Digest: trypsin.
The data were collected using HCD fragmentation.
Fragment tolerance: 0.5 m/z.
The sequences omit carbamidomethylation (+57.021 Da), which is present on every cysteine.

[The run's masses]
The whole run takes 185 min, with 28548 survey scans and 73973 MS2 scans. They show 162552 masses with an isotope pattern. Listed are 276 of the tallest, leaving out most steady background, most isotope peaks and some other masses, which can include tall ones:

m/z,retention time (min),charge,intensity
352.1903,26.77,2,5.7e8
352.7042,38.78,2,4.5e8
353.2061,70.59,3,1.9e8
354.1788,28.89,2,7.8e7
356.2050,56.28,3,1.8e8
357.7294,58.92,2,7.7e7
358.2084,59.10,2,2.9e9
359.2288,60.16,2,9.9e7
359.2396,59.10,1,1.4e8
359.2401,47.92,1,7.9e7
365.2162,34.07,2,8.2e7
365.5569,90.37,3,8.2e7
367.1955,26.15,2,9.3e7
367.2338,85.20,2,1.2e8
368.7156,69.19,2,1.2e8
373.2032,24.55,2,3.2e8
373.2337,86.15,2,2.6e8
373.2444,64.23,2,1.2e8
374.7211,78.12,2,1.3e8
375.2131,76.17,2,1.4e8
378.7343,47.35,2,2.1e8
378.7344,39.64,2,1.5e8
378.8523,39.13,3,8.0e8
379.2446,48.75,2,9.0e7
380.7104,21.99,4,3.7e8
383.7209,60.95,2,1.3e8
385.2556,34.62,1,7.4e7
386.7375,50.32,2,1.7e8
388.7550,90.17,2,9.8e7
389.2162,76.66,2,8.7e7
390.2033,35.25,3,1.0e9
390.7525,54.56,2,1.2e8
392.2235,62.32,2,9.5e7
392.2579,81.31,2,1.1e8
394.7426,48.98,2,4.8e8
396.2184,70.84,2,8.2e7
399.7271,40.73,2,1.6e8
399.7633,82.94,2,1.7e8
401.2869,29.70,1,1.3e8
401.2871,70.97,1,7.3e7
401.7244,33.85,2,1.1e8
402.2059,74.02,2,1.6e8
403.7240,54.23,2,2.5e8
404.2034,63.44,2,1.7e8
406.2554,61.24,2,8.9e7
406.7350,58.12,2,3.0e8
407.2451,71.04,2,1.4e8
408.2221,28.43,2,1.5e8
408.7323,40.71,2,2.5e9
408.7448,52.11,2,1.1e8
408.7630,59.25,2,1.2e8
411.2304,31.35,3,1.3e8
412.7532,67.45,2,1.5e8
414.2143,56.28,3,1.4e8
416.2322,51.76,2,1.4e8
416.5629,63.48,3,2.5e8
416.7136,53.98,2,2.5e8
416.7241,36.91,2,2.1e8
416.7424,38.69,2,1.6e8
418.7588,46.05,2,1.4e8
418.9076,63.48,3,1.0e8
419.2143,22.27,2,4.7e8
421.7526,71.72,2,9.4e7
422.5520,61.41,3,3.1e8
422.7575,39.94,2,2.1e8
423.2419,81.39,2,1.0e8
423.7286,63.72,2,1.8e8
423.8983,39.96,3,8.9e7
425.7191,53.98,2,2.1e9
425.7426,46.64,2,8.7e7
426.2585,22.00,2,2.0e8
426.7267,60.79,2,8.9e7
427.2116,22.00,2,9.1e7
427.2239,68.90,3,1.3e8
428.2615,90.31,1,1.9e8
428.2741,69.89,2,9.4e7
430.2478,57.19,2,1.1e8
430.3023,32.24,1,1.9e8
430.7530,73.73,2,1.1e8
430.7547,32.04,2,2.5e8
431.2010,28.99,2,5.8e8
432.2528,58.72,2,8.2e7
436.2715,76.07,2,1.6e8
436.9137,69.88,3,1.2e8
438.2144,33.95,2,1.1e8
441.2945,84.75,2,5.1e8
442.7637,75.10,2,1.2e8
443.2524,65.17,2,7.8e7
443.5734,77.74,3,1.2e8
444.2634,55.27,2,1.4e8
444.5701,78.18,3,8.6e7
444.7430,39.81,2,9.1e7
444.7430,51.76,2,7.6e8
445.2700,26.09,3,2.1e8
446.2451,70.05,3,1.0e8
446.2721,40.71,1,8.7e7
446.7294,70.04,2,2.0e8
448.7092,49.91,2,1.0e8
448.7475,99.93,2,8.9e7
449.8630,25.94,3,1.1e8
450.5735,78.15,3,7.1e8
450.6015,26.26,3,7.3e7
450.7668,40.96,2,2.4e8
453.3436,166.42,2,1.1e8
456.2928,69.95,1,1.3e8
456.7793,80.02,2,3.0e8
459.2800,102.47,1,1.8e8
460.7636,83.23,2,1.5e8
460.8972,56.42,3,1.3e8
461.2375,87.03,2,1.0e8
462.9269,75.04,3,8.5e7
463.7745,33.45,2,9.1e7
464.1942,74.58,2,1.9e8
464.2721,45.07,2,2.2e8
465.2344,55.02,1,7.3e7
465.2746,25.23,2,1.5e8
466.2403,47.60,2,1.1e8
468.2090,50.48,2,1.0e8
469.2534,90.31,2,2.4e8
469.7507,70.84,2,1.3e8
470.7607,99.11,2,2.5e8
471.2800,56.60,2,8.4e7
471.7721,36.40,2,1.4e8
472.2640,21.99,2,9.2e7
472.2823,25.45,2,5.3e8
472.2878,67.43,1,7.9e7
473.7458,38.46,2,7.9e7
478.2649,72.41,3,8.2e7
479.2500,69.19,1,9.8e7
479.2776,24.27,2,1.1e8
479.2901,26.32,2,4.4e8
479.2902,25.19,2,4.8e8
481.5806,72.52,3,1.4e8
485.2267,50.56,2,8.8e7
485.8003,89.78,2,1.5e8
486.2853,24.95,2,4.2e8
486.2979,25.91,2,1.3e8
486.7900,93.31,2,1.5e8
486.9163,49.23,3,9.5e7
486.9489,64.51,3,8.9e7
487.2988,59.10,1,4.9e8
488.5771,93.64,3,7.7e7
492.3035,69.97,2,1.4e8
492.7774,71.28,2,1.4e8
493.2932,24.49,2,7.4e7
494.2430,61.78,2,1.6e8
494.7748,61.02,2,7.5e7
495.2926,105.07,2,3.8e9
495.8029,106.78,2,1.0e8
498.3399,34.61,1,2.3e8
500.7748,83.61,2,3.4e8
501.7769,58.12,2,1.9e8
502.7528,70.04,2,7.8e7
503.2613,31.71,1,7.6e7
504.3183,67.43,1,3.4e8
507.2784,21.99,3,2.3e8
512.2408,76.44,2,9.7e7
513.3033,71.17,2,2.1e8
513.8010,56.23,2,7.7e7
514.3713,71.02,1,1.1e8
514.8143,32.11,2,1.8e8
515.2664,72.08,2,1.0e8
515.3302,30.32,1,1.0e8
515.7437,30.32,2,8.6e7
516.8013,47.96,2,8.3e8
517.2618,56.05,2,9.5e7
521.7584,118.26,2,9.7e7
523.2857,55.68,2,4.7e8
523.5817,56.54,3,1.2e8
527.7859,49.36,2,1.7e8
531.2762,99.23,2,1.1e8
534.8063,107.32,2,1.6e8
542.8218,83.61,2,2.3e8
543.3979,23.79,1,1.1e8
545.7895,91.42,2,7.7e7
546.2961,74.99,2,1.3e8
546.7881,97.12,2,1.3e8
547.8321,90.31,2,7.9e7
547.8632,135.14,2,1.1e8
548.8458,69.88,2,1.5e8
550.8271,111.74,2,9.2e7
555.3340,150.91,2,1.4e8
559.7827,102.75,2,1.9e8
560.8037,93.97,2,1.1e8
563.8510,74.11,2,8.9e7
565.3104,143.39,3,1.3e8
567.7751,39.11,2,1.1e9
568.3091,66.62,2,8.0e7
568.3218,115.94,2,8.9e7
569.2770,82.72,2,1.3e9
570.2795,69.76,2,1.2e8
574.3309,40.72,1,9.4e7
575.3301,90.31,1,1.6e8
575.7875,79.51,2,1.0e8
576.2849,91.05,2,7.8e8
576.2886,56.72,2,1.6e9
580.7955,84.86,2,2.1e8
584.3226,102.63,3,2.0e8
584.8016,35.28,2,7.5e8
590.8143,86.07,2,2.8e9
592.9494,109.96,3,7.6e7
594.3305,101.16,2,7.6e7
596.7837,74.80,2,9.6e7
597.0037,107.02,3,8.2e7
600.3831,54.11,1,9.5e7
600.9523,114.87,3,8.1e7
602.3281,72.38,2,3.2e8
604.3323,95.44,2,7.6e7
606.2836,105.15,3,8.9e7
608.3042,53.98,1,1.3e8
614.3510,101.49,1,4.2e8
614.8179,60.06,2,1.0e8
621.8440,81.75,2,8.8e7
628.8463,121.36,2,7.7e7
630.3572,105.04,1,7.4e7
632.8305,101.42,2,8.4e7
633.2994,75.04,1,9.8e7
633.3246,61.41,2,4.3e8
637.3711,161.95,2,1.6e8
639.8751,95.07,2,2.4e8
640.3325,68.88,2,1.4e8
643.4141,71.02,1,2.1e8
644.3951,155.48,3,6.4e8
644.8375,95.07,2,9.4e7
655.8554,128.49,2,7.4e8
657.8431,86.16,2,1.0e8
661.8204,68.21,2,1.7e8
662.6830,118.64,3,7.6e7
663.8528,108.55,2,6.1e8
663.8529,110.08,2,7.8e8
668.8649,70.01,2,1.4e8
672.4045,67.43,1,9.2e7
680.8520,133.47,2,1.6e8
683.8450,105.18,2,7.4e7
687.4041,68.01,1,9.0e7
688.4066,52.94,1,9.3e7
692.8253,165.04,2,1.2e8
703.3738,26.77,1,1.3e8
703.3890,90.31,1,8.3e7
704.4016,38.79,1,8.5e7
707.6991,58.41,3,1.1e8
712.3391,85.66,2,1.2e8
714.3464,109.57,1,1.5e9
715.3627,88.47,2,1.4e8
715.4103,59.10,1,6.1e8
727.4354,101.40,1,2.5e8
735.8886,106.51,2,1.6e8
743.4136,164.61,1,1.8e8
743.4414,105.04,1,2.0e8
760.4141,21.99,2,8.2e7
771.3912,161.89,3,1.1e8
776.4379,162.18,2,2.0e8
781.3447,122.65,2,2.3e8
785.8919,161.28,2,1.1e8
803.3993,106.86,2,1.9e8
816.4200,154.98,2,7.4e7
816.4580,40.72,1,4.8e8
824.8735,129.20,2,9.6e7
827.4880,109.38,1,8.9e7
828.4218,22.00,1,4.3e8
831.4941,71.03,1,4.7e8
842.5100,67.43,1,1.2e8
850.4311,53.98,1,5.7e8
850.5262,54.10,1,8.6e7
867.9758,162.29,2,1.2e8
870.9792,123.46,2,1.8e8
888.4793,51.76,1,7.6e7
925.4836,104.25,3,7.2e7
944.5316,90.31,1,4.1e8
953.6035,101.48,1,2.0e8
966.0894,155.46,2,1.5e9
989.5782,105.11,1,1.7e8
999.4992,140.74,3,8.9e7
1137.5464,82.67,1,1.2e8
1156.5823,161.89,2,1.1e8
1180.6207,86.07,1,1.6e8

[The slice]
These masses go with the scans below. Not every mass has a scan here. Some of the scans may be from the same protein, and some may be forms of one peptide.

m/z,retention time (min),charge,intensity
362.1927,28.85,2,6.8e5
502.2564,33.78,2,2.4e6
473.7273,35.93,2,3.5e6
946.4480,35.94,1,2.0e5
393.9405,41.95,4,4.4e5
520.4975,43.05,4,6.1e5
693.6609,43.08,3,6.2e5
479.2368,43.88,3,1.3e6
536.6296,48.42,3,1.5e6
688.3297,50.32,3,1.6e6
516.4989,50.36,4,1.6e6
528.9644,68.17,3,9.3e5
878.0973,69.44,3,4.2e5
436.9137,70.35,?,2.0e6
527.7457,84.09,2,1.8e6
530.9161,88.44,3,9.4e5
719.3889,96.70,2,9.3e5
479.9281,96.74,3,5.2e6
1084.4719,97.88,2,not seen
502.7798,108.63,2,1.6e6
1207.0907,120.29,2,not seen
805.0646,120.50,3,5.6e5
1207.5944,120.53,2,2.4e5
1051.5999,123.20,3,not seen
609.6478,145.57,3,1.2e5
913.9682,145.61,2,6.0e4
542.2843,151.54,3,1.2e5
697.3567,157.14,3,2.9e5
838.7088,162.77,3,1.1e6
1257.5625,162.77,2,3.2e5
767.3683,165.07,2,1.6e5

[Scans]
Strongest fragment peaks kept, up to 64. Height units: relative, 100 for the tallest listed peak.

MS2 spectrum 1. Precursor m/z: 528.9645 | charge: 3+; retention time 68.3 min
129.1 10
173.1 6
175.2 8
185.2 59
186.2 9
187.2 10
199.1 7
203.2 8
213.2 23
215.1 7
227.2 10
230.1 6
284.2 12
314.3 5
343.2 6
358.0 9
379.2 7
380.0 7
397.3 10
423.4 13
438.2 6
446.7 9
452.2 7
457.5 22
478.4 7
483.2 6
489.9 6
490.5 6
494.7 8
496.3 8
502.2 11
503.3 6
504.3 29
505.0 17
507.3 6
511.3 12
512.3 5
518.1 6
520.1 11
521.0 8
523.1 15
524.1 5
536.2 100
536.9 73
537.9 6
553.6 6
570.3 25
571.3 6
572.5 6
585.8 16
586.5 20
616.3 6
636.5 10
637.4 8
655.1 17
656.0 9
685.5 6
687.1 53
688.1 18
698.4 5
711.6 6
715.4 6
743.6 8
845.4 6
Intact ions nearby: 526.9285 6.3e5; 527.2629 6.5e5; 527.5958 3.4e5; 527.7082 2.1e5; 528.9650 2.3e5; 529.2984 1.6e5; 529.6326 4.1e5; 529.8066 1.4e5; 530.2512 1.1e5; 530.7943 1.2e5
Peptide call: VLTTVPEM(ox)KPQGLR
Estimated confidence: 0.99
Runners-up: -
Peak annotations: y1 at 175.2, y5 at 570.3, y6 at 698.4, y7 at 845.4, y7^2 at 423.4, y9^2 at 536.2, y9^3 at 358.0, y10^2 at 585.8, y11^2 at 636.5, y12^2 at 687.1, y13^2 at 743.6, b2 at 213.2, b3 at 314.3, b4-H2O at 397.3, a2 at 185.2, parent-H2O^3 at 523.1, y5+i at 571.3

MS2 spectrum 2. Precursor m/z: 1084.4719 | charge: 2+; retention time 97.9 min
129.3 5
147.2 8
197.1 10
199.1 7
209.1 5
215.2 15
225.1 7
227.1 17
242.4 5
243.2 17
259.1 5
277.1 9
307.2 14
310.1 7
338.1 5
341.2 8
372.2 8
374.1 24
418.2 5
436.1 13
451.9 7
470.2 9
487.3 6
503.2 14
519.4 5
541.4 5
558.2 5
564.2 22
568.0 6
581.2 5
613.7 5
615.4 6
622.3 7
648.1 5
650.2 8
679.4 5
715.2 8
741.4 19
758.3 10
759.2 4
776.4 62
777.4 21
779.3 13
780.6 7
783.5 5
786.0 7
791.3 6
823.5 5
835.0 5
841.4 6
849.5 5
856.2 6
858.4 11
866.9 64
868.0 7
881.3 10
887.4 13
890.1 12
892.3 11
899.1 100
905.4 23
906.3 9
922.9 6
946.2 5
Peptide call: ELEPEM(ox)EFEIEPDKECK
Estimated confidence: 0.99
Runners-up: -
Peak annotations: y1 at 147.2, y2 at 307.2, y3 at 436.1, y4 at 564.2, y5 at 679.4, y6 at 776.4, y7 at 905.4, y12^2 at 786.0, y14^2 at 899.1, b2 at 243.2, b3 at 372.2, b14^2 at 866.9, y3-H2O at 418.2, y6-H2O at 758.3, y7-H2O at 887.4, y14-H2O^2 at 890.1, b2-H2O at 225.1, a2 at 215.2, y6-H2O+i at 759.2, y6+i at 777.4, y7+i at 906.3

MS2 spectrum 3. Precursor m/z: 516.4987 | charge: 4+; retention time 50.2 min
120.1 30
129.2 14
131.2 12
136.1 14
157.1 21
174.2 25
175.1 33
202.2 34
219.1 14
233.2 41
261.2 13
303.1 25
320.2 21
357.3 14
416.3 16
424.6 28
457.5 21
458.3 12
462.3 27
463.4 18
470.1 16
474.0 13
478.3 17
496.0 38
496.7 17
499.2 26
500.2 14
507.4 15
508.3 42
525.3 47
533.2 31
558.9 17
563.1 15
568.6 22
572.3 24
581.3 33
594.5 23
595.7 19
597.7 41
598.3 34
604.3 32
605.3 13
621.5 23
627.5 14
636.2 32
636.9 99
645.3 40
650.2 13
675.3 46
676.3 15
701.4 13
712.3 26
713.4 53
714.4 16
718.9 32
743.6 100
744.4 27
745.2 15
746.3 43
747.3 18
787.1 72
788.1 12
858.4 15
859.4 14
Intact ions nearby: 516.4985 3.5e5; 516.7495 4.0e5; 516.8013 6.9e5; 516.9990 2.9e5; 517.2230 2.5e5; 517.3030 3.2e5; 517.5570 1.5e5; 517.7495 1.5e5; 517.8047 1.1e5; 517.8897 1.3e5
Peptide call: NSASMSPGHPTHLAAAASAER
Estimated confidence: 0.99
Runners-up: -
Peak annotations: y1 at 175.1, y4 at 462.3, y5 at 533.2, y6 at 604.3, y8 at 746.3, y9 at 859.4, y15^2 at 743.6, y15^3 at 496.0, y16^2 at 787.1, b2 at 202.2, y1-H2O at 157.1, y16^3 or b11-H2O^2 at 525.3, y12^2 or y18^3 at 597.7, y7 or b7 at 675.3, y6+i at 605.3, y8+i at 747.3

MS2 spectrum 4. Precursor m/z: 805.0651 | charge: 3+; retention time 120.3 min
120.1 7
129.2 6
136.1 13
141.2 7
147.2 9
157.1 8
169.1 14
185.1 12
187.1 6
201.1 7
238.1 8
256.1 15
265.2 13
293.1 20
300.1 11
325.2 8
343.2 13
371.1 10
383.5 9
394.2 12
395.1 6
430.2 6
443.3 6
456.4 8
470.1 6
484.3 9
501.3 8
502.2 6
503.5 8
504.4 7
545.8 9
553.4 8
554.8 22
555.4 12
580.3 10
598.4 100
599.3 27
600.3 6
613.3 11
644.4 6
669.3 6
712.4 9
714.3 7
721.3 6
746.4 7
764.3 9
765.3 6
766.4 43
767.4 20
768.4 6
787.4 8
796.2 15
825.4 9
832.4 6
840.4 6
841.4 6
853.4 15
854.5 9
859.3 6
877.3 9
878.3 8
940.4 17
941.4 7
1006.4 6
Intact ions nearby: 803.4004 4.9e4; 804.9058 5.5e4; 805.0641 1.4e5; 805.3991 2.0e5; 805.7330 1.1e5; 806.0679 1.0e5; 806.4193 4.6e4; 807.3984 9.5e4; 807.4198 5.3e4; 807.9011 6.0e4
Peptide call: YETPSDAIEVISPASSPAPPQEK
Estimated confidence: 0.99
Runners-up: -
Peak annotations: y1 at 147.2, y4 at 501.3, y6 at 669.3, y7 at 766.4, y8 at 853.4, y9 at 940.4, y11^2 at 554.8, y16^2 at 825.4, b2 at 293.1, b3 at 394.2, b7 at 764.3, b8 at 877.3, b9 at 1006.4, y1-H2O at 129.2, y4-NH3 at 484.3, y5-H2O at 580.3, y11-H2O^2 at 545.8, b8-H2O at 859.3, b12-H2O^2 at 644.4, a2 at 265.2, y5 or y12^2 at 598.4, imm(Y) at 136.1, y7+i at 767.4, y8+i at 854.5, y9+i at 941.4

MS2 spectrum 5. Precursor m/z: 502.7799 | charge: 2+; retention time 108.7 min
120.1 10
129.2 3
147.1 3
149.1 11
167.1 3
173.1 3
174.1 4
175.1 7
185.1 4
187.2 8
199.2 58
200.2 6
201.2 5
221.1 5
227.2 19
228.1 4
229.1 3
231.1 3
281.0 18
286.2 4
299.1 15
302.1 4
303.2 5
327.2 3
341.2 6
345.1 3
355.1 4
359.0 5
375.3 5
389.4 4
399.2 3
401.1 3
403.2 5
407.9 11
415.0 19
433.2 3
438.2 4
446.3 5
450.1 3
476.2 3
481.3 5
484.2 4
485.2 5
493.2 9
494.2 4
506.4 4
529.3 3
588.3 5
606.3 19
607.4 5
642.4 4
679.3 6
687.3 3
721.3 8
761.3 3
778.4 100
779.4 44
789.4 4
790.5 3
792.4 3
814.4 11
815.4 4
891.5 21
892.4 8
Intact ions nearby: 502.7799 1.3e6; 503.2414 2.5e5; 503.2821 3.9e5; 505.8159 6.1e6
Peptide call: LLGDLW(kyn)QR
Estimated confidence: 0.90
Runners-up: -
Peak annotations: y1 at 175.1, y2 at 303.2, y3 at 493.2, y4 at 606.3, y5 at 721.3, y6 at 778.4, y7 at 891.5, b2 at 227.2, b4 at 399.2, y2-NH3 at 286.2, y3-NH3 at 476.2, y4-H2O at 588.3, y6-NH3 at 761.3, a2 at 199.2, y4+i at 607.4, y6+i at 779.4, y7+i at 892.4

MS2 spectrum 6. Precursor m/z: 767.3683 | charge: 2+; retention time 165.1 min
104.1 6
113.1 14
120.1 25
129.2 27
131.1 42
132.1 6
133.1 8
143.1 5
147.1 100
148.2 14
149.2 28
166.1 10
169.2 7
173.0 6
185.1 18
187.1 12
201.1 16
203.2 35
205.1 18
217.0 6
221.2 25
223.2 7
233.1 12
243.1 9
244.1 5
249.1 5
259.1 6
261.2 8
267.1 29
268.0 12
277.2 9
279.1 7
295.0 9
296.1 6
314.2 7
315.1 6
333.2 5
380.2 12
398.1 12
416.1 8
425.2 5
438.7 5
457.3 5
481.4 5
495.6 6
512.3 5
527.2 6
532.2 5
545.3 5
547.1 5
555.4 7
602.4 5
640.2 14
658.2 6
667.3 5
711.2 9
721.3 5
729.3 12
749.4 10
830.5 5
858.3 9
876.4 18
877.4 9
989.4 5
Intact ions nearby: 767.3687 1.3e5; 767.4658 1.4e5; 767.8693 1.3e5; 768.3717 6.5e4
Peptide call: EAIESGAAFLFMTF
Estimated confidence: 0.99
Runners-up: -
Peak annotations: y1 at 166.1, y2 at 267.1, y3 at 398.1, y4 at 545.3, b2 at 201.1, b3 at 314.2, b8 at 729.3, b10 at 989.4, y2-H2O at 249.1, y3-H2O at 380.2, y4-H2O at 527.2, b4-H2O at 425.2, b5-H2O at 512.3, b7-H2O at 640.2, b9-H2O at 858.3, a2 at 173.0, y7 or b9 at 876.4, imm(M) at 104.1, imm(F) at 120.1

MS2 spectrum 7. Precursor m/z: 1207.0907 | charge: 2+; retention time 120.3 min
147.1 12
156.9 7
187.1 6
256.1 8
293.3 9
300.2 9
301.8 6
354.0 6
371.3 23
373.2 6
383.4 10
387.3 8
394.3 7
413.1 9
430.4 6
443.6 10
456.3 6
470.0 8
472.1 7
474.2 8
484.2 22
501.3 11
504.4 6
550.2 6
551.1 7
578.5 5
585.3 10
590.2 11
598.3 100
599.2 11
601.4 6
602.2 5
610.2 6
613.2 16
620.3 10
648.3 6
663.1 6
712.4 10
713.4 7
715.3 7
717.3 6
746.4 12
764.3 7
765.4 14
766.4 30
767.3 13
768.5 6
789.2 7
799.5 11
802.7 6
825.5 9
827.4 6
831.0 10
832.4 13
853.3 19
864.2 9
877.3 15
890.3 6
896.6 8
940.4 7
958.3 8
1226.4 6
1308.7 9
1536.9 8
Same neutral mass as scan 4, in a different charge state and at about the same time. The peaks in common include scan 4's b7, b8, y1, y4, y7, y8, y9 and y16^2.
Peptide call: YETPSDAIEVISPASSPAPPQEK
Estimated confidence: 0.99
Runners-up: -
Peak annotations: y1 at 147.1, y4 at 501.3, y5 at 598.3, y7 at 766.4, y8 at 853.3, y9 at 940.4, y13 at 1308.7, y15 at 1536.9, y16^2 at 825.5, b3 at 394.3, b7 at 764.3, b8 at 877.3, y4-NH3 at 484.2, b4-NH3 at 474.2, b7-H2O at 746.4, a5 at 550.2, y5+i at 599.2, y7+i at 767.3

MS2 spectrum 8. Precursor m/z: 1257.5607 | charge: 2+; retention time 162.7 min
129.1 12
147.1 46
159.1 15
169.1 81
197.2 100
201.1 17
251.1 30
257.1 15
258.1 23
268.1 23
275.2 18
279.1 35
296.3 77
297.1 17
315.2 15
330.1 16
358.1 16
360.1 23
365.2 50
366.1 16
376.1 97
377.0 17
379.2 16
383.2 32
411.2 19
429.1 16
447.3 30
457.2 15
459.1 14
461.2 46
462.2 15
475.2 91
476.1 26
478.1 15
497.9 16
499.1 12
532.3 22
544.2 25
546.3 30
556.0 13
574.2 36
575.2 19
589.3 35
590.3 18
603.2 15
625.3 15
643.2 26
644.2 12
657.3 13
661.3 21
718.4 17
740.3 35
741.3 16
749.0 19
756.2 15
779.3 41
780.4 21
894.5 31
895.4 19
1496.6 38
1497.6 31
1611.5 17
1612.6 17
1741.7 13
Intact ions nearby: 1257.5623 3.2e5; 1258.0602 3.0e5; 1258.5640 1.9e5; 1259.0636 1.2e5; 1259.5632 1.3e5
Peptide call: DYPVVSIEDPFDQDDW(kyn)GAWQK
Estimated confidence: 0.90
Runners-up: -
Peak annotations: y1 at 147.1, y2 at 275.2, y3 at 461.2, y4 at 532.3, y5 at 589.3, y6 at 779.3, y7 at 894.5, y12 at 1496.6, y12^2 at 749.0, b2 at 279.1, b3 at 376.1, b4 at 475.2, b5 at 574.2, b6 at 661.3, y1-H2O at 129.1, y2-H2O at 257.1, y2-NH3 at 258.1, b3-H2O at 358.1, b4-H2O at 457.2, b6-H2O at 643.2, b7-H2O at 756.2, a2 at 251.1, a4 at 447.3, a5 at 546.3, imm(W) at 159.1, b3+i at 377.0, y3+i at 462.2, b4+i at 476.1, b5+i at 575.2, b6-H2O+i at 644.2, y6+i at 780.4, y7+i at 895.4, y12+i at 1497.6

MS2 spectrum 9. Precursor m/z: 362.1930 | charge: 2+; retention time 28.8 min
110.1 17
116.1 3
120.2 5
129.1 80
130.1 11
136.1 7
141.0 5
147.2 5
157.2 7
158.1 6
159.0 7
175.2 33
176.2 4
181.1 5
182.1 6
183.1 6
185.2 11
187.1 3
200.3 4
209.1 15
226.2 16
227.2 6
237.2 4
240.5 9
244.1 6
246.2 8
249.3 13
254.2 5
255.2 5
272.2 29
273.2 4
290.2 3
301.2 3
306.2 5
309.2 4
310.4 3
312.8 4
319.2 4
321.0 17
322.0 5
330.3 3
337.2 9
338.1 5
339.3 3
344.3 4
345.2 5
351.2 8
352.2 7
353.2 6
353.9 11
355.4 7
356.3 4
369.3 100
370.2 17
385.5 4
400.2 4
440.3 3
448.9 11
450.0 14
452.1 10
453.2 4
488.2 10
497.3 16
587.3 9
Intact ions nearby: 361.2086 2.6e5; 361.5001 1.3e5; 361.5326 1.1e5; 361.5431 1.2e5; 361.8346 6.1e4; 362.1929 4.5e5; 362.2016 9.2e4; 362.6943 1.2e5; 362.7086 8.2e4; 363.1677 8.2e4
Peptide call: EPGAPPR
Estimated confidence: 0.98
Runners-up: -
Peak annotations: y1 at 175.2, y2 at 272.2, y3 at 369.3, y4 at 440.3, y5 at 497.3, y5^2 at 249.3, y1-H2O at 157.2, y2-H2O at 254.2, y2-NH3 at 255.2, y3-H2O at 351.2, b2-H2O at 209.1, b4-H2O at 337.2, y3+i at 370.2

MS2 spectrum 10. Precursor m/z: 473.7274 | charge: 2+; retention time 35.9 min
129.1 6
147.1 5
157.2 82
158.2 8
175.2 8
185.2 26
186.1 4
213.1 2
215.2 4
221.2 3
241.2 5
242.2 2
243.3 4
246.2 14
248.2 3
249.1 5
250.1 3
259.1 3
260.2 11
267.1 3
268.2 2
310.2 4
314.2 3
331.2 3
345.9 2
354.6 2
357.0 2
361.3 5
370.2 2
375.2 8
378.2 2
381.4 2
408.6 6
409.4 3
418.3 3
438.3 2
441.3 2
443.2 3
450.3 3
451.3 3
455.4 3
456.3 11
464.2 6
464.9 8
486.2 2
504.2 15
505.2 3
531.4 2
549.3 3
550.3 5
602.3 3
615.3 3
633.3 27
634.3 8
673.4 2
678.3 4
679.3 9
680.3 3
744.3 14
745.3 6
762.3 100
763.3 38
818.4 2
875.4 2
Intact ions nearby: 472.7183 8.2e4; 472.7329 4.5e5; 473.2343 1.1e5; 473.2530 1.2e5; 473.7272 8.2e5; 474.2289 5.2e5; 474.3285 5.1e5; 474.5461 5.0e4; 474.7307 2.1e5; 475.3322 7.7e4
Peptide call: AIEEEEAR
Estimated confidence: 0.99
Runners-up: -
Peak annotations: y1 at 175.2, y2 at 246.2, y3 at 375.2, y4 at 504.2, y5 at 633.3, y6 at 762.3, y7 at 875.4, b2 at 185.2, b3 at 314.2, b4 at 443.2, y4-H2O at 486.2, y5-H2O at 615.3, a2 at 157.2, y6-H2O or a7 at 744.3, parent-H2O^2 at 464.9, y4+i at 505.2, y5+i at 634.3, y6+i at 763.3

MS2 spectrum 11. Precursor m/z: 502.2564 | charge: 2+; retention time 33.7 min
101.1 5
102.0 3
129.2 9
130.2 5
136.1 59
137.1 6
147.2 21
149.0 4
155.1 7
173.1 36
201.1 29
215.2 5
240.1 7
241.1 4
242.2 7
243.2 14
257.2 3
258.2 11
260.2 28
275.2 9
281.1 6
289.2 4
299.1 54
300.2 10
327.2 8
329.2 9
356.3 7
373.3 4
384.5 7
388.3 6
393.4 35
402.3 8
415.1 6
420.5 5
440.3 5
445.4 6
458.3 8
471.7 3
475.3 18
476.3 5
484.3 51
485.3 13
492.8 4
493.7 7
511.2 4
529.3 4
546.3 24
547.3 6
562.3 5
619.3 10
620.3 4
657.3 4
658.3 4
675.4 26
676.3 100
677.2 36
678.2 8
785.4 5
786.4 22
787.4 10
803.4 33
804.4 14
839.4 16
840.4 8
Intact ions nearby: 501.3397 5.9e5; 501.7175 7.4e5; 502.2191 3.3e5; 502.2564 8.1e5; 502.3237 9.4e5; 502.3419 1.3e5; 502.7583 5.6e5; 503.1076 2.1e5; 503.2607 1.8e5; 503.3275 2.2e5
Peptide call: AEQEASLQK
Estimated confidence: 0.99
Runners-up: -
Peak annotations: y1 at 147.2, y2 at 275.2, y3 at 388.3, y4 at 475.3, y5 at 546.3, y6 at 675.4, y7 at 803.4, y7^2 at 402.3, b2 at 201.1, b3 at 329.2, b5 at 529.3, y1-H2O at 129.2, y2-H2O at 257.2, y2-NH3 at 258.2, y6-H2O at 657.3, y6-NH3 at 658.3, y7-H2O at 785.4, y7-NH3 at 786.4, y7-H2O^2 at 393.4, b5-H2O at 511.2, b8-H2O at 839.4, a2 at 173.1, y4+i at 476.3, y5+i at 547.3, y7-NH3+i at 787.4, y7+i at 804.4

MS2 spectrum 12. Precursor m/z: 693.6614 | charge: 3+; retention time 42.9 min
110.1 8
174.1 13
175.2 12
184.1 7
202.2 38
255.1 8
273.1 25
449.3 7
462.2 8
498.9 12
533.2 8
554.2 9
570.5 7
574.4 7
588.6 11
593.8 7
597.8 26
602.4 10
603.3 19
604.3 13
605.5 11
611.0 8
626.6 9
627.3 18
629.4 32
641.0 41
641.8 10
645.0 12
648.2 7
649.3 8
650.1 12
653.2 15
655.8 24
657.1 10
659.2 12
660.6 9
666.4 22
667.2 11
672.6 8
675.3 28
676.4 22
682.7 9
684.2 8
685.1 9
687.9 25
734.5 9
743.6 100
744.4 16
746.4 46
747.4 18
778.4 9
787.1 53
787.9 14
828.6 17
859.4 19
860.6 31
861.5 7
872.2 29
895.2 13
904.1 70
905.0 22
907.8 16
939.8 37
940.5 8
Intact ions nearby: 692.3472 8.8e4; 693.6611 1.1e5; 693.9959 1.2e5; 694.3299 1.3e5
Against scan 3, the neutral mass is about 16.00 Da heavier. Shared peaks include that scan's b2, y4, y5, y8, y9, y15^2 and y16^2.
Peptide call: NSASM(ox)SPGHPTHLAAAASAER
Estimated confidence: 0.99
Runners-up: -
Peak annotations: y4 at 462.2, y5 at 533.2, y7 at 675.3, y8 at 746.4, y9 at 859.4, y10^2 at 498.9, y12^2 at 597.8, y13^2 at 666.4, y15^2 at 743.6, y16^2 at 787.1, y17^2 at 860.6, y18^2 at 904.1, y19^2 at 939.8, y20^3 at 655.8, b2 at 202.2, b3 at 273.1, b12^2 at 611.0, y15-H2O^2 at 734.5, b2-H2O at 184.1, b3-H2O at 255.1, a2 at 174.1, parent-H2O^3 at 687.9, imm(H) at 110.1, y8+i at 747.4

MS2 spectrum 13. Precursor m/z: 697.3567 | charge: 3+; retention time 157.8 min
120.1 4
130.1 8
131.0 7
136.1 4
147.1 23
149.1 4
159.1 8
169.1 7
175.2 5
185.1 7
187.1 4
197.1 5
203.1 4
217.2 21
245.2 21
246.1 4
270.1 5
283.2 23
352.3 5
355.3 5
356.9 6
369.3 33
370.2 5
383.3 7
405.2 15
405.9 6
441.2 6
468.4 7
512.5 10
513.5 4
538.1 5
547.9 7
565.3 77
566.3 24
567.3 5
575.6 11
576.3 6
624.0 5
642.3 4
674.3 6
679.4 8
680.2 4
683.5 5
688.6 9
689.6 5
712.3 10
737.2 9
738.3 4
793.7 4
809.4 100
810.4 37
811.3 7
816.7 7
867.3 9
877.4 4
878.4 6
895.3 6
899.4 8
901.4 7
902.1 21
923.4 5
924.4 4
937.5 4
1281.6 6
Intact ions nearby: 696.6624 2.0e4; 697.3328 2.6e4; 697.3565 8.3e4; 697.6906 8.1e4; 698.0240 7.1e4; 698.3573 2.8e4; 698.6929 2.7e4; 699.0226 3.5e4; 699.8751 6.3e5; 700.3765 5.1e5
Peptide call: LPGDPPCWTSGLPFPVPPR
Estimated confidence: 0.99
Runners-up: -
Peak annotations: y1 at 175.2, y3 at 369.3, y3^2 at 185.1, y4 at 468.4, y5 at 565.3, y5^2 at 283.2, y6 at 712.3, y7 at 809.4, y7^2 at 405.2, b4 at 383.3, b7 at 737.2, b8 at 923.4, b9^2 at 512.5, b12 at 1281.6, y11-H2O^2 or b11-H2O^2 at 575.6, imm(F) at 120.1, imm(W) at 159.1, y3+i at 370.2, y5+i at 566.3, b7+i at 738.3, y7+i at 810.4

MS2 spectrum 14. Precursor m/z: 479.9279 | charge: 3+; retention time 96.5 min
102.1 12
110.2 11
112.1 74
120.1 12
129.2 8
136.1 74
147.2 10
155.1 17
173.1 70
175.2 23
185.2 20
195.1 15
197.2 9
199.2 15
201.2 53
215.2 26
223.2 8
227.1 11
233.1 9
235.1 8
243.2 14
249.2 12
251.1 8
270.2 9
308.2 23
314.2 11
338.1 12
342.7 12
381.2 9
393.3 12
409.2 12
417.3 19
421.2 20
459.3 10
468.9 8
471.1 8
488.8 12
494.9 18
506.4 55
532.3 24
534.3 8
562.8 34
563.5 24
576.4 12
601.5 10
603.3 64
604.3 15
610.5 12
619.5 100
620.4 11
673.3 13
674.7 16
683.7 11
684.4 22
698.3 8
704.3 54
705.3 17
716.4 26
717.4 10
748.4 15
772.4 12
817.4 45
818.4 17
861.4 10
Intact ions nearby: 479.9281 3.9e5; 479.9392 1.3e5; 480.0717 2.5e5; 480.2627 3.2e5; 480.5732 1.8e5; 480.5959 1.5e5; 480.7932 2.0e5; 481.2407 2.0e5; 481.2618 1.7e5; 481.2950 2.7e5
Peptide call: AELLGHLTGELER
Estimated confidence: 0.99
Runners-up: -
Peak annotations: y1 at 175.2, y3 at 417.3, y5 at 603.3, y6 at 704.3, y7 at 817.4, y9^2 at 506.4, y10^2 at 562.8, y11^2 at 619.5, b2 at 201.2, b3 at 314.2, a2 at 173.1, imm(H) at 110.2, y5+i at 604.3, y6+i at 705.3, y7+i at 818.4

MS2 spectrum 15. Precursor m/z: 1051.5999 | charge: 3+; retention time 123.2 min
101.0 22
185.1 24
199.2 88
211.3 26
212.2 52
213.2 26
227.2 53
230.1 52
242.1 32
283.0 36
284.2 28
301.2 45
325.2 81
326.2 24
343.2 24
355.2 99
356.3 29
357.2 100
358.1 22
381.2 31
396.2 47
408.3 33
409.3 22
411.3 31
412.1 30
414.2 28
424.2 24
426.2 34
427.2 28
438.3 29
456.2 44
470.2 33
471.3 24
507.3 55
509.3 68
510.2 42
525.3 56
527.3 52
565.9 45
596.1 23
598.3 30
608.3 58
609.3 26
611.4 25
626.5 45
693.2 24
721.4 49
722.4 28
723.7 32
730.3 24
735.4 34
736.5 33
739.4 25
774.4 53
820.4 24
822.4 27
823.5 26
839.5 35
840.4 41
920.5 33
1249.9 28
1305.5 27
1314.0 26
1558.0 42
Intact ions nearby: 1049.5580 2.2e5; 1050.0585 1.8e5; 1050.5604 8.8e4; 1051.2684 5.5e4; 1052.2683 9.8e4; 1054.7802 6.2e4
Peptide call: IIQTAQTTPVQTVTIVQQAPLGQHQLPIK as its M+1 isotope
Estimated confidence: 0.75
Runners-up: IIQTAQTTPVQTVTIVQ(deam)QAPLGQHQLPIK (0.05); IIQTAQTTPVQTVTIVQQ(deam)APLGQHQLPIK (0.05)
Peak annotations for the first candidate: y3 at 357.2, y4 at 470.2, y5 at 598.3, y6 at 735.4, y8 at 920.5, y10^2 at 565.9, b2 at 227.2, b3 at 355.2, b4 at 456.2, b5 at 527.3, y2-H2O at 242.1, b4-H2O at 438.3, b5-H2O at 509.3, b7-NH3 at 739.4, b8-NH3 at 840.4, a2 at 199.2, b8-H2O or b16-H2O^2 at 839.5, b3+i at 356.3, y3+i at 358.1

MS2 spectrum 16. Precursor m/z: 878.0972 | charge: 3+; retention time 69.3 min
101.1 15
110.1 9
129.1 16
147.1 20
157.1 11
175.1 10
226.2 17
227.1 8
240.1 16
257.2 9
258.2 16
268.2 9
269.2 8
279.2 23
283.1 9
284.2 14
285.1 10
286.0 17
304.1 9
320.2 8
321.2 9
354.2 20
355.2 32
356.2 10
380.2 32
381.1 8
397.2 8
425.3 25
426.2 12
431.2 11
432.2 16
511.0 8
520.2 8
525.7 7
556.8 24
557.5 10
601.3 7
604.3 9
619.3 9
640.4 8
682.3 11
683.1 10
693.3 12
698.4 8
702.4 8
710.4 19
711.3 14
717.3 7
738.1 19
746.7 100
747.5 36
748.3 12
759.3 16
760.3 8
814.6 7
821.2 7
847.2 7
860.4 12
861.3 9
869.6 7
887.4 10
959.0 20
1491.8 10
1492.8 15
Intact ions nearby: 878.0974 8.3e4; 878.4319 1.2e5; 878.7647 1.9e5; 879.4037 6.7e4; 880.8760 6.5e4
Peptide call: SSQQPSTPQQAPPGQ(deam)PQQGTFVAHK
Estimated confidence: 0.45
Runners-up: SSQQPSTPQQAPPGQPQ(deam)QGTFVAHK (0.25); SSQ(deam)QPSTPQQAPPGQPQQGTFVAHK (0.05); SSQQPSTPQ(deam)QAPPGQPQQGTFVAHK (0.05)
Peak annotations for the first candidate: y1 at 147.1, y2 at 284.2, y3 at 355.2, y5 at 601.3, y6 at 702.4, y7 at 759.3, y7^2 at 380.2, y8 at 887.4, y10^2 at 556.8, y13^2 at 698.4, y14 at 1492.8, y14^2 at 746.7, y18^2 at 959.0, b2 at 175.1, b4 at 431.2, b12^2 at 619.3, y1-H2O at 129.1, y8-H2O at 869.6, y14-H2O^2 at 738.1, b2-H2O at 157.1, b3-NH3 at 286.0, imm(H) at 110.1, y3+i at 356.2, y7+i at 760.3

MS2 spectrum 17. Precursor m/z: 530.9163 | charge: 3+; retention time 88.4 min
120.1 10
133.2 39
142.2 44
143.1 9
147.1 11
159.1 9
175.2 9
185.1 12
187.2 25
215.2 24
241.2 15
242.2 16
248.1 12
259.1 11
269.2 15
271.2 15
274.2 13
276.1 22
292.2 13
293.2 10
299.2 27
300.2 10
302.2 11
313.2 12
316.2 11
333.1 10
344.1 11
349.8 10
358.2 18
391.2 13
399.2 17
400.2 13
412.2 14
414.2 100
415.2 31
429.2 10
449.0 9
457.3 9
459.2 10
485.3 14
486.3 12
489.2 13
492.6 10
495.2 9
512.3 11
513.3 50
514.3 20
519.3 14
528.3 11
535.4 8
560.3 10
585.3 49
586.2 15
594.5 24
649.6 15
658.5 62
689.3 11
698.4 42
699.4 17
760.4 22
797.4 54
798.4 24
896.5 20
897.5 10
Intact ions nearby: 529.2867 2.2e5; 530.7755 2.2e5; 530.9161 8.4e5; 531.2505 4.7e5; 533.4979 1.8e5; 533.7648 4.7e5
Peptide call: DCGATW(kyn)VVLGHSER
Estimated confidence: 0.85
Runners-up: -
Peak annotations: y1 at 175.2, y3 at 391.2, y4 at 528.3, y5 at 585.3, y6 at 698.4, y6^2 at 349.8, y7 at 797.4, y7^2 at 399.2, y8 at 896.5, y8^2 at 449.0, y10^2 at 594.5, y12^2 at 658.5, b2 at 276.1, b3 at 333.1, a2 at 248.1, y5+i at 586.2, y6+i at 699.4, y7+i at 798.4, y8+i at 897.5

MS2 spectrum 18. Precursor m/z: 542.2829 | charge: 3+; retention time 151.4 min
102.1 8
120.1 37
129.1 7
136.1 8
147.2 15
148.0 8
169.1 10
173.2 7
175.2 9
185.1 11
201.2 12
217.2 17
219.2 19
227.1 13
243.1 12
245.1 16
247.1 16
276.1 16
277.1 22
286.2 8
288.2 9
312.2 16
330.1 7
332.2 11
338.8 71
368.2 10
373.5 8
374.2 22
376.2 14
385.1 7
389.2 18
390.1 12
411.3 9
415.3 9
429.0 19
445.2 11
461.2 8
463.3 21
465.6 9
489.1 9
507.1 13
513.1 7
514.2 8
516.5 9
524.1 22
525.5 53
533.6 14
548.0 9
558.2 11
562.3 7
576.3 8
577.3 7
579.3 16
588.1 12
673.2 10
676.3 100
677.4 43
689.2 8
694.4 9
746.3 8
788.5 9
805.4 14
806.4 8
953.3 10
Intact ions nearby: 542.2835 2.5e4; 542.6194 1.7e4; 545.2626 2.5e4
Peptide call: VFEISPFEPW(kyn)ITR
Estimated confidence: 0.90
Runners-up: -
Peak annotations: y1 at 175.2, y2 at 276.1, y3 at 389.2, y4 at 579.3, y5 at 676.3, y5^2 at 338.8, y6 at 805.4, y8^2 at 525.5, b2 at 247.1, b3 at 376.2, b5 at 576.3, y4-NH3 at 562.3, b5-H2O at 558.2, a2 at 219.2, a4 at 461.2, imm(F) at 120.1, y5+i at 677.4, y6+i at 806.4

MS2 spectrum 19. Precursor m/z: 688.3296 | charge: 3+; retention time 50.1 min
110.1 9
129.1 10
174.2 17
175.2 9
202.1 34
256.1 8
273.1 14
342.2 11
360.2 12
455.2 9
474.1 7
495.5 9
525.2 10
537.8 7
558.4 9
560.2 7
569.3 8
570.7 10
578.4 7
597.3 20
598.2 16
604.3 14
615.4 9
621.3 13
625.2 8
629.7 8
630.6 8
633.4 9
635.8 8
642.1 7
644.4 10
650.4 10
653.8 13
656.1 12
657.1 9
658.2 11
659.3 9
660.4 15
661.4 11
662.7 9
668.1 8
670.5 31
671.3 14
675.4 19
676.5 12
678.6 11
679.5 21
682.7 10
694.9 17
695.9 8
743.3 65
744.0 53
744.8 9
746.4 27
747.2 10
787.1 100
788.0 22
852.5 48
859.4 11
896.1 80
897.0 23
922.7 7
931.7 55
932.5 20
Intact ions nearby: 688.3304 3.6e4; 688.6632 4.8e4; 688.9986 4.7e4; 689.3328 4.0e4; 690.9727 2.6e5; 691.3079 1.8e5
The same neutral mass as scan 3, at another charge and at about the same time. Shared peaks include that scan's b2, y6, y8, y9, y15^2 and y16^2.
Peptide call: NSASMSPGHPTHLAAAASAER
Estimated confidence: 0.99
Runners-up: -
Peak annotations: y6 at 604.3, y7 at 675.4, y8 at 746.4, y9 at 859.4, y15^2 at 743.3, y16^2 at 787.1, y17^2 at 852.5, y18^2 at 896.1, y19^2 at 931.7, b2 at 202.1, b3 at 273.1, b4 at 360.2, b6 at 578.4, y19-H2O^2 at 922.7, b3-NH3 at 256.1, b6-H2O at 560.2, a2 at 174.2, b11-H2O^2 or y16^3 at 525.2, b13-H2O^2 or y20^3 at 650.4, y14^2 or b14^2 at 694.9, imm(H) at 110.1, y8+i at 747.2

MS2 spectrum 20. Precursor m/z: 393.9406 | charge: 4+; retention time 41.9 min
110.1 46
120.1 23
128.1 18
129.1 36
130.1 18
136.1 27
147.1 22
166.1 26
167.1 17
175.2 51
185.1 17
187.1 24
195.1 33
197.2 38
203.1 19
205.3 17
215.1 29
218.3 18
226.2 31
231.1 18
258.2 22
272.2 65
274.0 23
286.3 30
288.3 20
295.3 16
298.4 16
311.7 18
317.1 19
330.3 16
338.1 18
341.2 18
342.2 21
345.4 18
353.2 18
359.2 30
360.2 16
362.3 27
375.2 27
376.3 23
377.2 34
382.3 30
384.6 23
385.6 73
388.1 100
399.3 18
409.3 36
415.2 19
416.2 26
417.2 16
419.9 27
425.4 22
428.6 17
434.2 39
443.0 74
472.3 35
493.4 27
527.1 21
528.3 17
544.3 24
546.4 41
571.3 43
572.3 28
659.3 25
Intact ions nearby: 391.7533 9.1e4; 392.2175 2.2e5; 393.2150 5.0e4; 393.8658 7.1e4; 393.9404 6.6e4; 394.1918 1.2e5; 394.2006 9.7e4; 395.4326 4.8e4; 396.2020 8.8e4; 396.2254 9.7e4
Peptide call: LTEDDDPQIHHPR
Estimated confidence: 0.99
Runners-up: -
Peak annotations: y1 at 175.2, y2 at 272.2, y3 at 409.3, y3^2 at 205.3, y4 at 546.4, y7^2 at 443.0, b2 at 215.1, b6^2 at 345.4, b2-H2O at 197.2, a2 at 187.1, imm(H) at 110.1

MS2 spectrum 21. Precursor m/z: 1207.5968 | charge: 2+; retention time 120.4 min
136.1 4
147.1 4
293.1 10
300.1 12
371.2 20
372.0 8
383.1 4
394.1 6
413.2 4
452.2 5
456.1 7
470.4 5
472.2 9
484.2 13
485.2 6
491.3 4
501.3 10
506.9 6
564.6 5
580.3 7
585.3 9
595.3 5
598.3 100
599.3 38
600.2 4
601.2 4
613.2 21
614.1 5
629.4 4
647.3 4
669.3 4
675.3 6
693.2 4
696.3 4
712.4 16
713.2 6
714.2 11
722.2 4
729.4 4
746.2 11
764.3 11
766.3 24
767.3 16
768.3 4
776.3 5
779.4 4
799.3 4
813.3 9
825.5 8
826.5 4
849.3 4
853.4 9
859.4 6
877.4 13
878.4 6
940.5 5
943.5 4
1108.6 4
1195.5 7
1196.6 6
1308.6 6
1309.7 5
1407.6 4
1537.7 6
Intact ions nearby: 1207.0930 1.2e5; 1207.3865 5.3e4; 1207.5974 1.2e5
Peptide call: YETPSDAIEVISPASSPAPPQEK as its M+1 isotope
Estimated confidence: 0.99
Runners-up: -
Peak annotations: y1 at 147.1, y4 at 501.3, y5 at 598.3, y6 at 669.3, y7 at 766.3, y8 at 853.4, y9 at 940.5, y11 at 1108.6, y12 at 1195.5, y13 at 1308.6, y14 at 1407.6, y16^2 at 825.5, b2 at 293.1, b3 at 394.1, b4 at 491.3, b6 at 693.2, b7 at 764.3, b8 at 877.4, y4-NH3 at 484.2, y5-H2O at 580.3, b6-H2O at 675.3, b7-H2O at 746.2, b8-H2O at 859.4, a8 at 849.3, y4-NH3+i at 485.2, y5+i at 599.3, b8+i at 878.4, y12+i at 1196.6, y13+i at 1309.7

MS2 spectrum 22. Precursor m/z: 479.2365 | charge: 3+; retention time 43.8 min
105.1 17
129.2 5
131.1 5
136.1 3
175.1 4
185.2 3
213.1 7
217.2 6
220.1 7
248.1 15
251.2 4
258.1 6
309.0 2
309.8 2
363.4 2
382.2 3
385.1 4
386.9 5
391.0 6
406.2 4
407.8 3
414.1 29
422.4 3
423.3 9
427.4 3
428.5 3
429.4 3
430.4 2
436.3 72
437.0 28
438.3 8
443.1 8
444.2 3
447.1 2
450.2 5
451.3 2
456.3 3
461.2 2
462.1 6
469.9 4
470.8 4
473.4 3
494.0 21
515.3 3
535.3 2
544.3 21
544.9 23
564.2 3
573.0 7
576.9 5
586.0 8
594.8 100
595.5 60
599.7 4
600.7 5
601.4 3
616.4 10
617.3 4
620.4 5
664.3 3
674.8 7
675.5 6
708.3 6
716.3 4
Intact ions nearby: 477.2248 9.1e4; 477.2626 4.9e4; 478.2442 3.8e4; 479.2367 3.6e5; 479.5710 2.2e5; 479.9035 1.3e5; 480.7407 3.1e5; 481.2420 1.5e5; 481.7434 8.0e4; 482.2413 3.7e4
Peptide call: SCTTDVRPISGSR
Estimated confidence: 0.99
Runners-up: -
Peak annotations: y1 at 175.1, y4 at 406.2, y6 at 616.4, y8^2 at 436.3, y9^2 at 494.0, y10^2 at 544.3, y11^2 at 594.8, b2 at 248.1, b6 at 664.3, y11-H2O^2 at 586.0, a2 at 220.1, y6+i at 617.3

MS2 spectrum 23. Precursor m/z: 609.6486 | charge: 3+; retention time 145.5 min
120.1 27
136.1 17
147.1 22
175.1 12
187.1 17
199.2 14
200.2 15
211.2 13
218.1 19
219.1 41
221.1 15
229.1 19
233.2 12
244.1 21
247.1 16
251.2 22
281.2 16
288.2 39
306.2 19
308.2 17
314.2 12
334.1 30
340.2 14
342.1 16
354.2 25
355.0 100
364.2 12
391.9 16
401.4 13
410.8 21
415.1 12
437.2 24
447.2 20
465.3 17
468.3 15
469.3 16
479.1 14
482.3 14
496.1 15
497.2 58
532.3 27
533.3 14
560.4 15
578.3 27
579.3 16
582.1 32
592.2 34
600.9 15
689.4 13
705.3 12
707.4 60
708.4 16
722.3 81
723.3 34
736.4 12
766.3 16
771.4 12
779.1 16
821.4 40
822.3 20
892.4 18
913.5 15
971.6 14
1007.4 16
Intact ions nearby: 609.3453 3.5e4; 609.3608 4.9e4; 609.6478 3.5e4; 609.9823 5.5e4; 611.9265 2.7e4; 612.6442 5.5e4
Peptide call: QAAPPIELDAVW(kyn)EDIR
Estimated confidence: 0.90
Runners-up: -
Peak annotations: y1 at 175.1, y2 at 288.2, y4 at 532.3, y5 at 722.3, y6 at 821.4, y7 at 892.4, y8 at 1007.4, y13^2 at 779.1, b2 at 200.2, b5 at 465.3, b6 at 578.3, b7 at 707.4, b8^2 at 410.8, b9^2 at 468.3, y5-NH3 at 705.3, b7-H2O at 689.4, a4 at 340.2, a5 at 437.2, b7+i at 708.4, y5+i at 723.3, y6+i at 822.3

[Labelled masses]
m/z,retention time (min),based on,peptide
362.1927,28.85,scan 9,EPGAPPR
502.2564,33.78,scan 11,AEQEASLQK
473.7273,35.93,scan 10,AIEEEEAR
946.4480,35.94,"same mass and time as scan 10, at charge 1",AIEEEEAR
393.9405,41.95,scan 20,LTEDDDPQIHHPR
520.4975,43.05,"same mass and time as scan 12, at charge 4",NSASM(ox)SPGHPTHLAAAASAER
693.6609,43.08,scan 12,NSASM(ox)SPGHPTHLAAAASAER
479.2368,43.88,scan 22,SCTTDVRPISGSR
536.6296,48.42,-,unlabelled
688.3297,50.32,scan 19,NSASMSPGHPTHLAAAASAER
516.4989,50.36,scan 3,NSASMSPGHPTHLAAAASAER
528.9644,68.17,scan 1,VLTTVPEM(ox)KPQGLR
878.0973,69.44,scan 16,SSQQPSTPQQAPPGQ(deam)PQQGTFVAHK (site uncertain)
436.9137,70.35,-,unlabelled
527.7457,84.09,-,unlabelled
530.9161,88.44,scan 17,DCGATW(kyn)VVLGHSER
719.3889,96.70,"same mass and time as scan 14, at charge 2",AELLGHLTGELER
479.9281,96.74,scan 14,AELLGHLTGELER
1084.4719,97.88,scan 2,ELEPEM(ox)EFEIEPDKECK
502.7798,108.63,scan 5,LLGDLW(kyn)QR
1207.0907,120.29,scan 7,YETPSDAIEVISPASSPAPPQEK
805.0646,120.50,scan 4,YETPSDAIEVISPASSPAPPQEK
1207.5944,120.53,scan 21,YETPSDAIEVISPASSPAPPQEK as its M+1 isotope
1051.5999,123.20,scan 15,IIQTAQTTPVQTVTIVQQAPLGQHQLPIK as its M+1 isotope (modification uncertain)
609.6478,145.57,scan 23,QAAPPIELDAVW(kyn)EDIR
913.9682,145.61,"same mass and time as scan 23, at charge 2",QAAPPIELDAVW(kyn)EDIR
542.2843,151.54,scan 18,VFEISPFEPW(kyn)ITR
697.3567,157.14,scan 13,LPGDPPCWTSGLPFPVPPR
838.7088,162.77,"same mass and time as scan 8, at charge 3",DYPVVSIEDPFDQDDW(kyn)GAWQK
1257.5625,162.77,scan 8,DYPVVSIEDPFDQDDW(kyn)GAWQK
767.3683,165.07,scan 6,EAIESGAAFLFMTF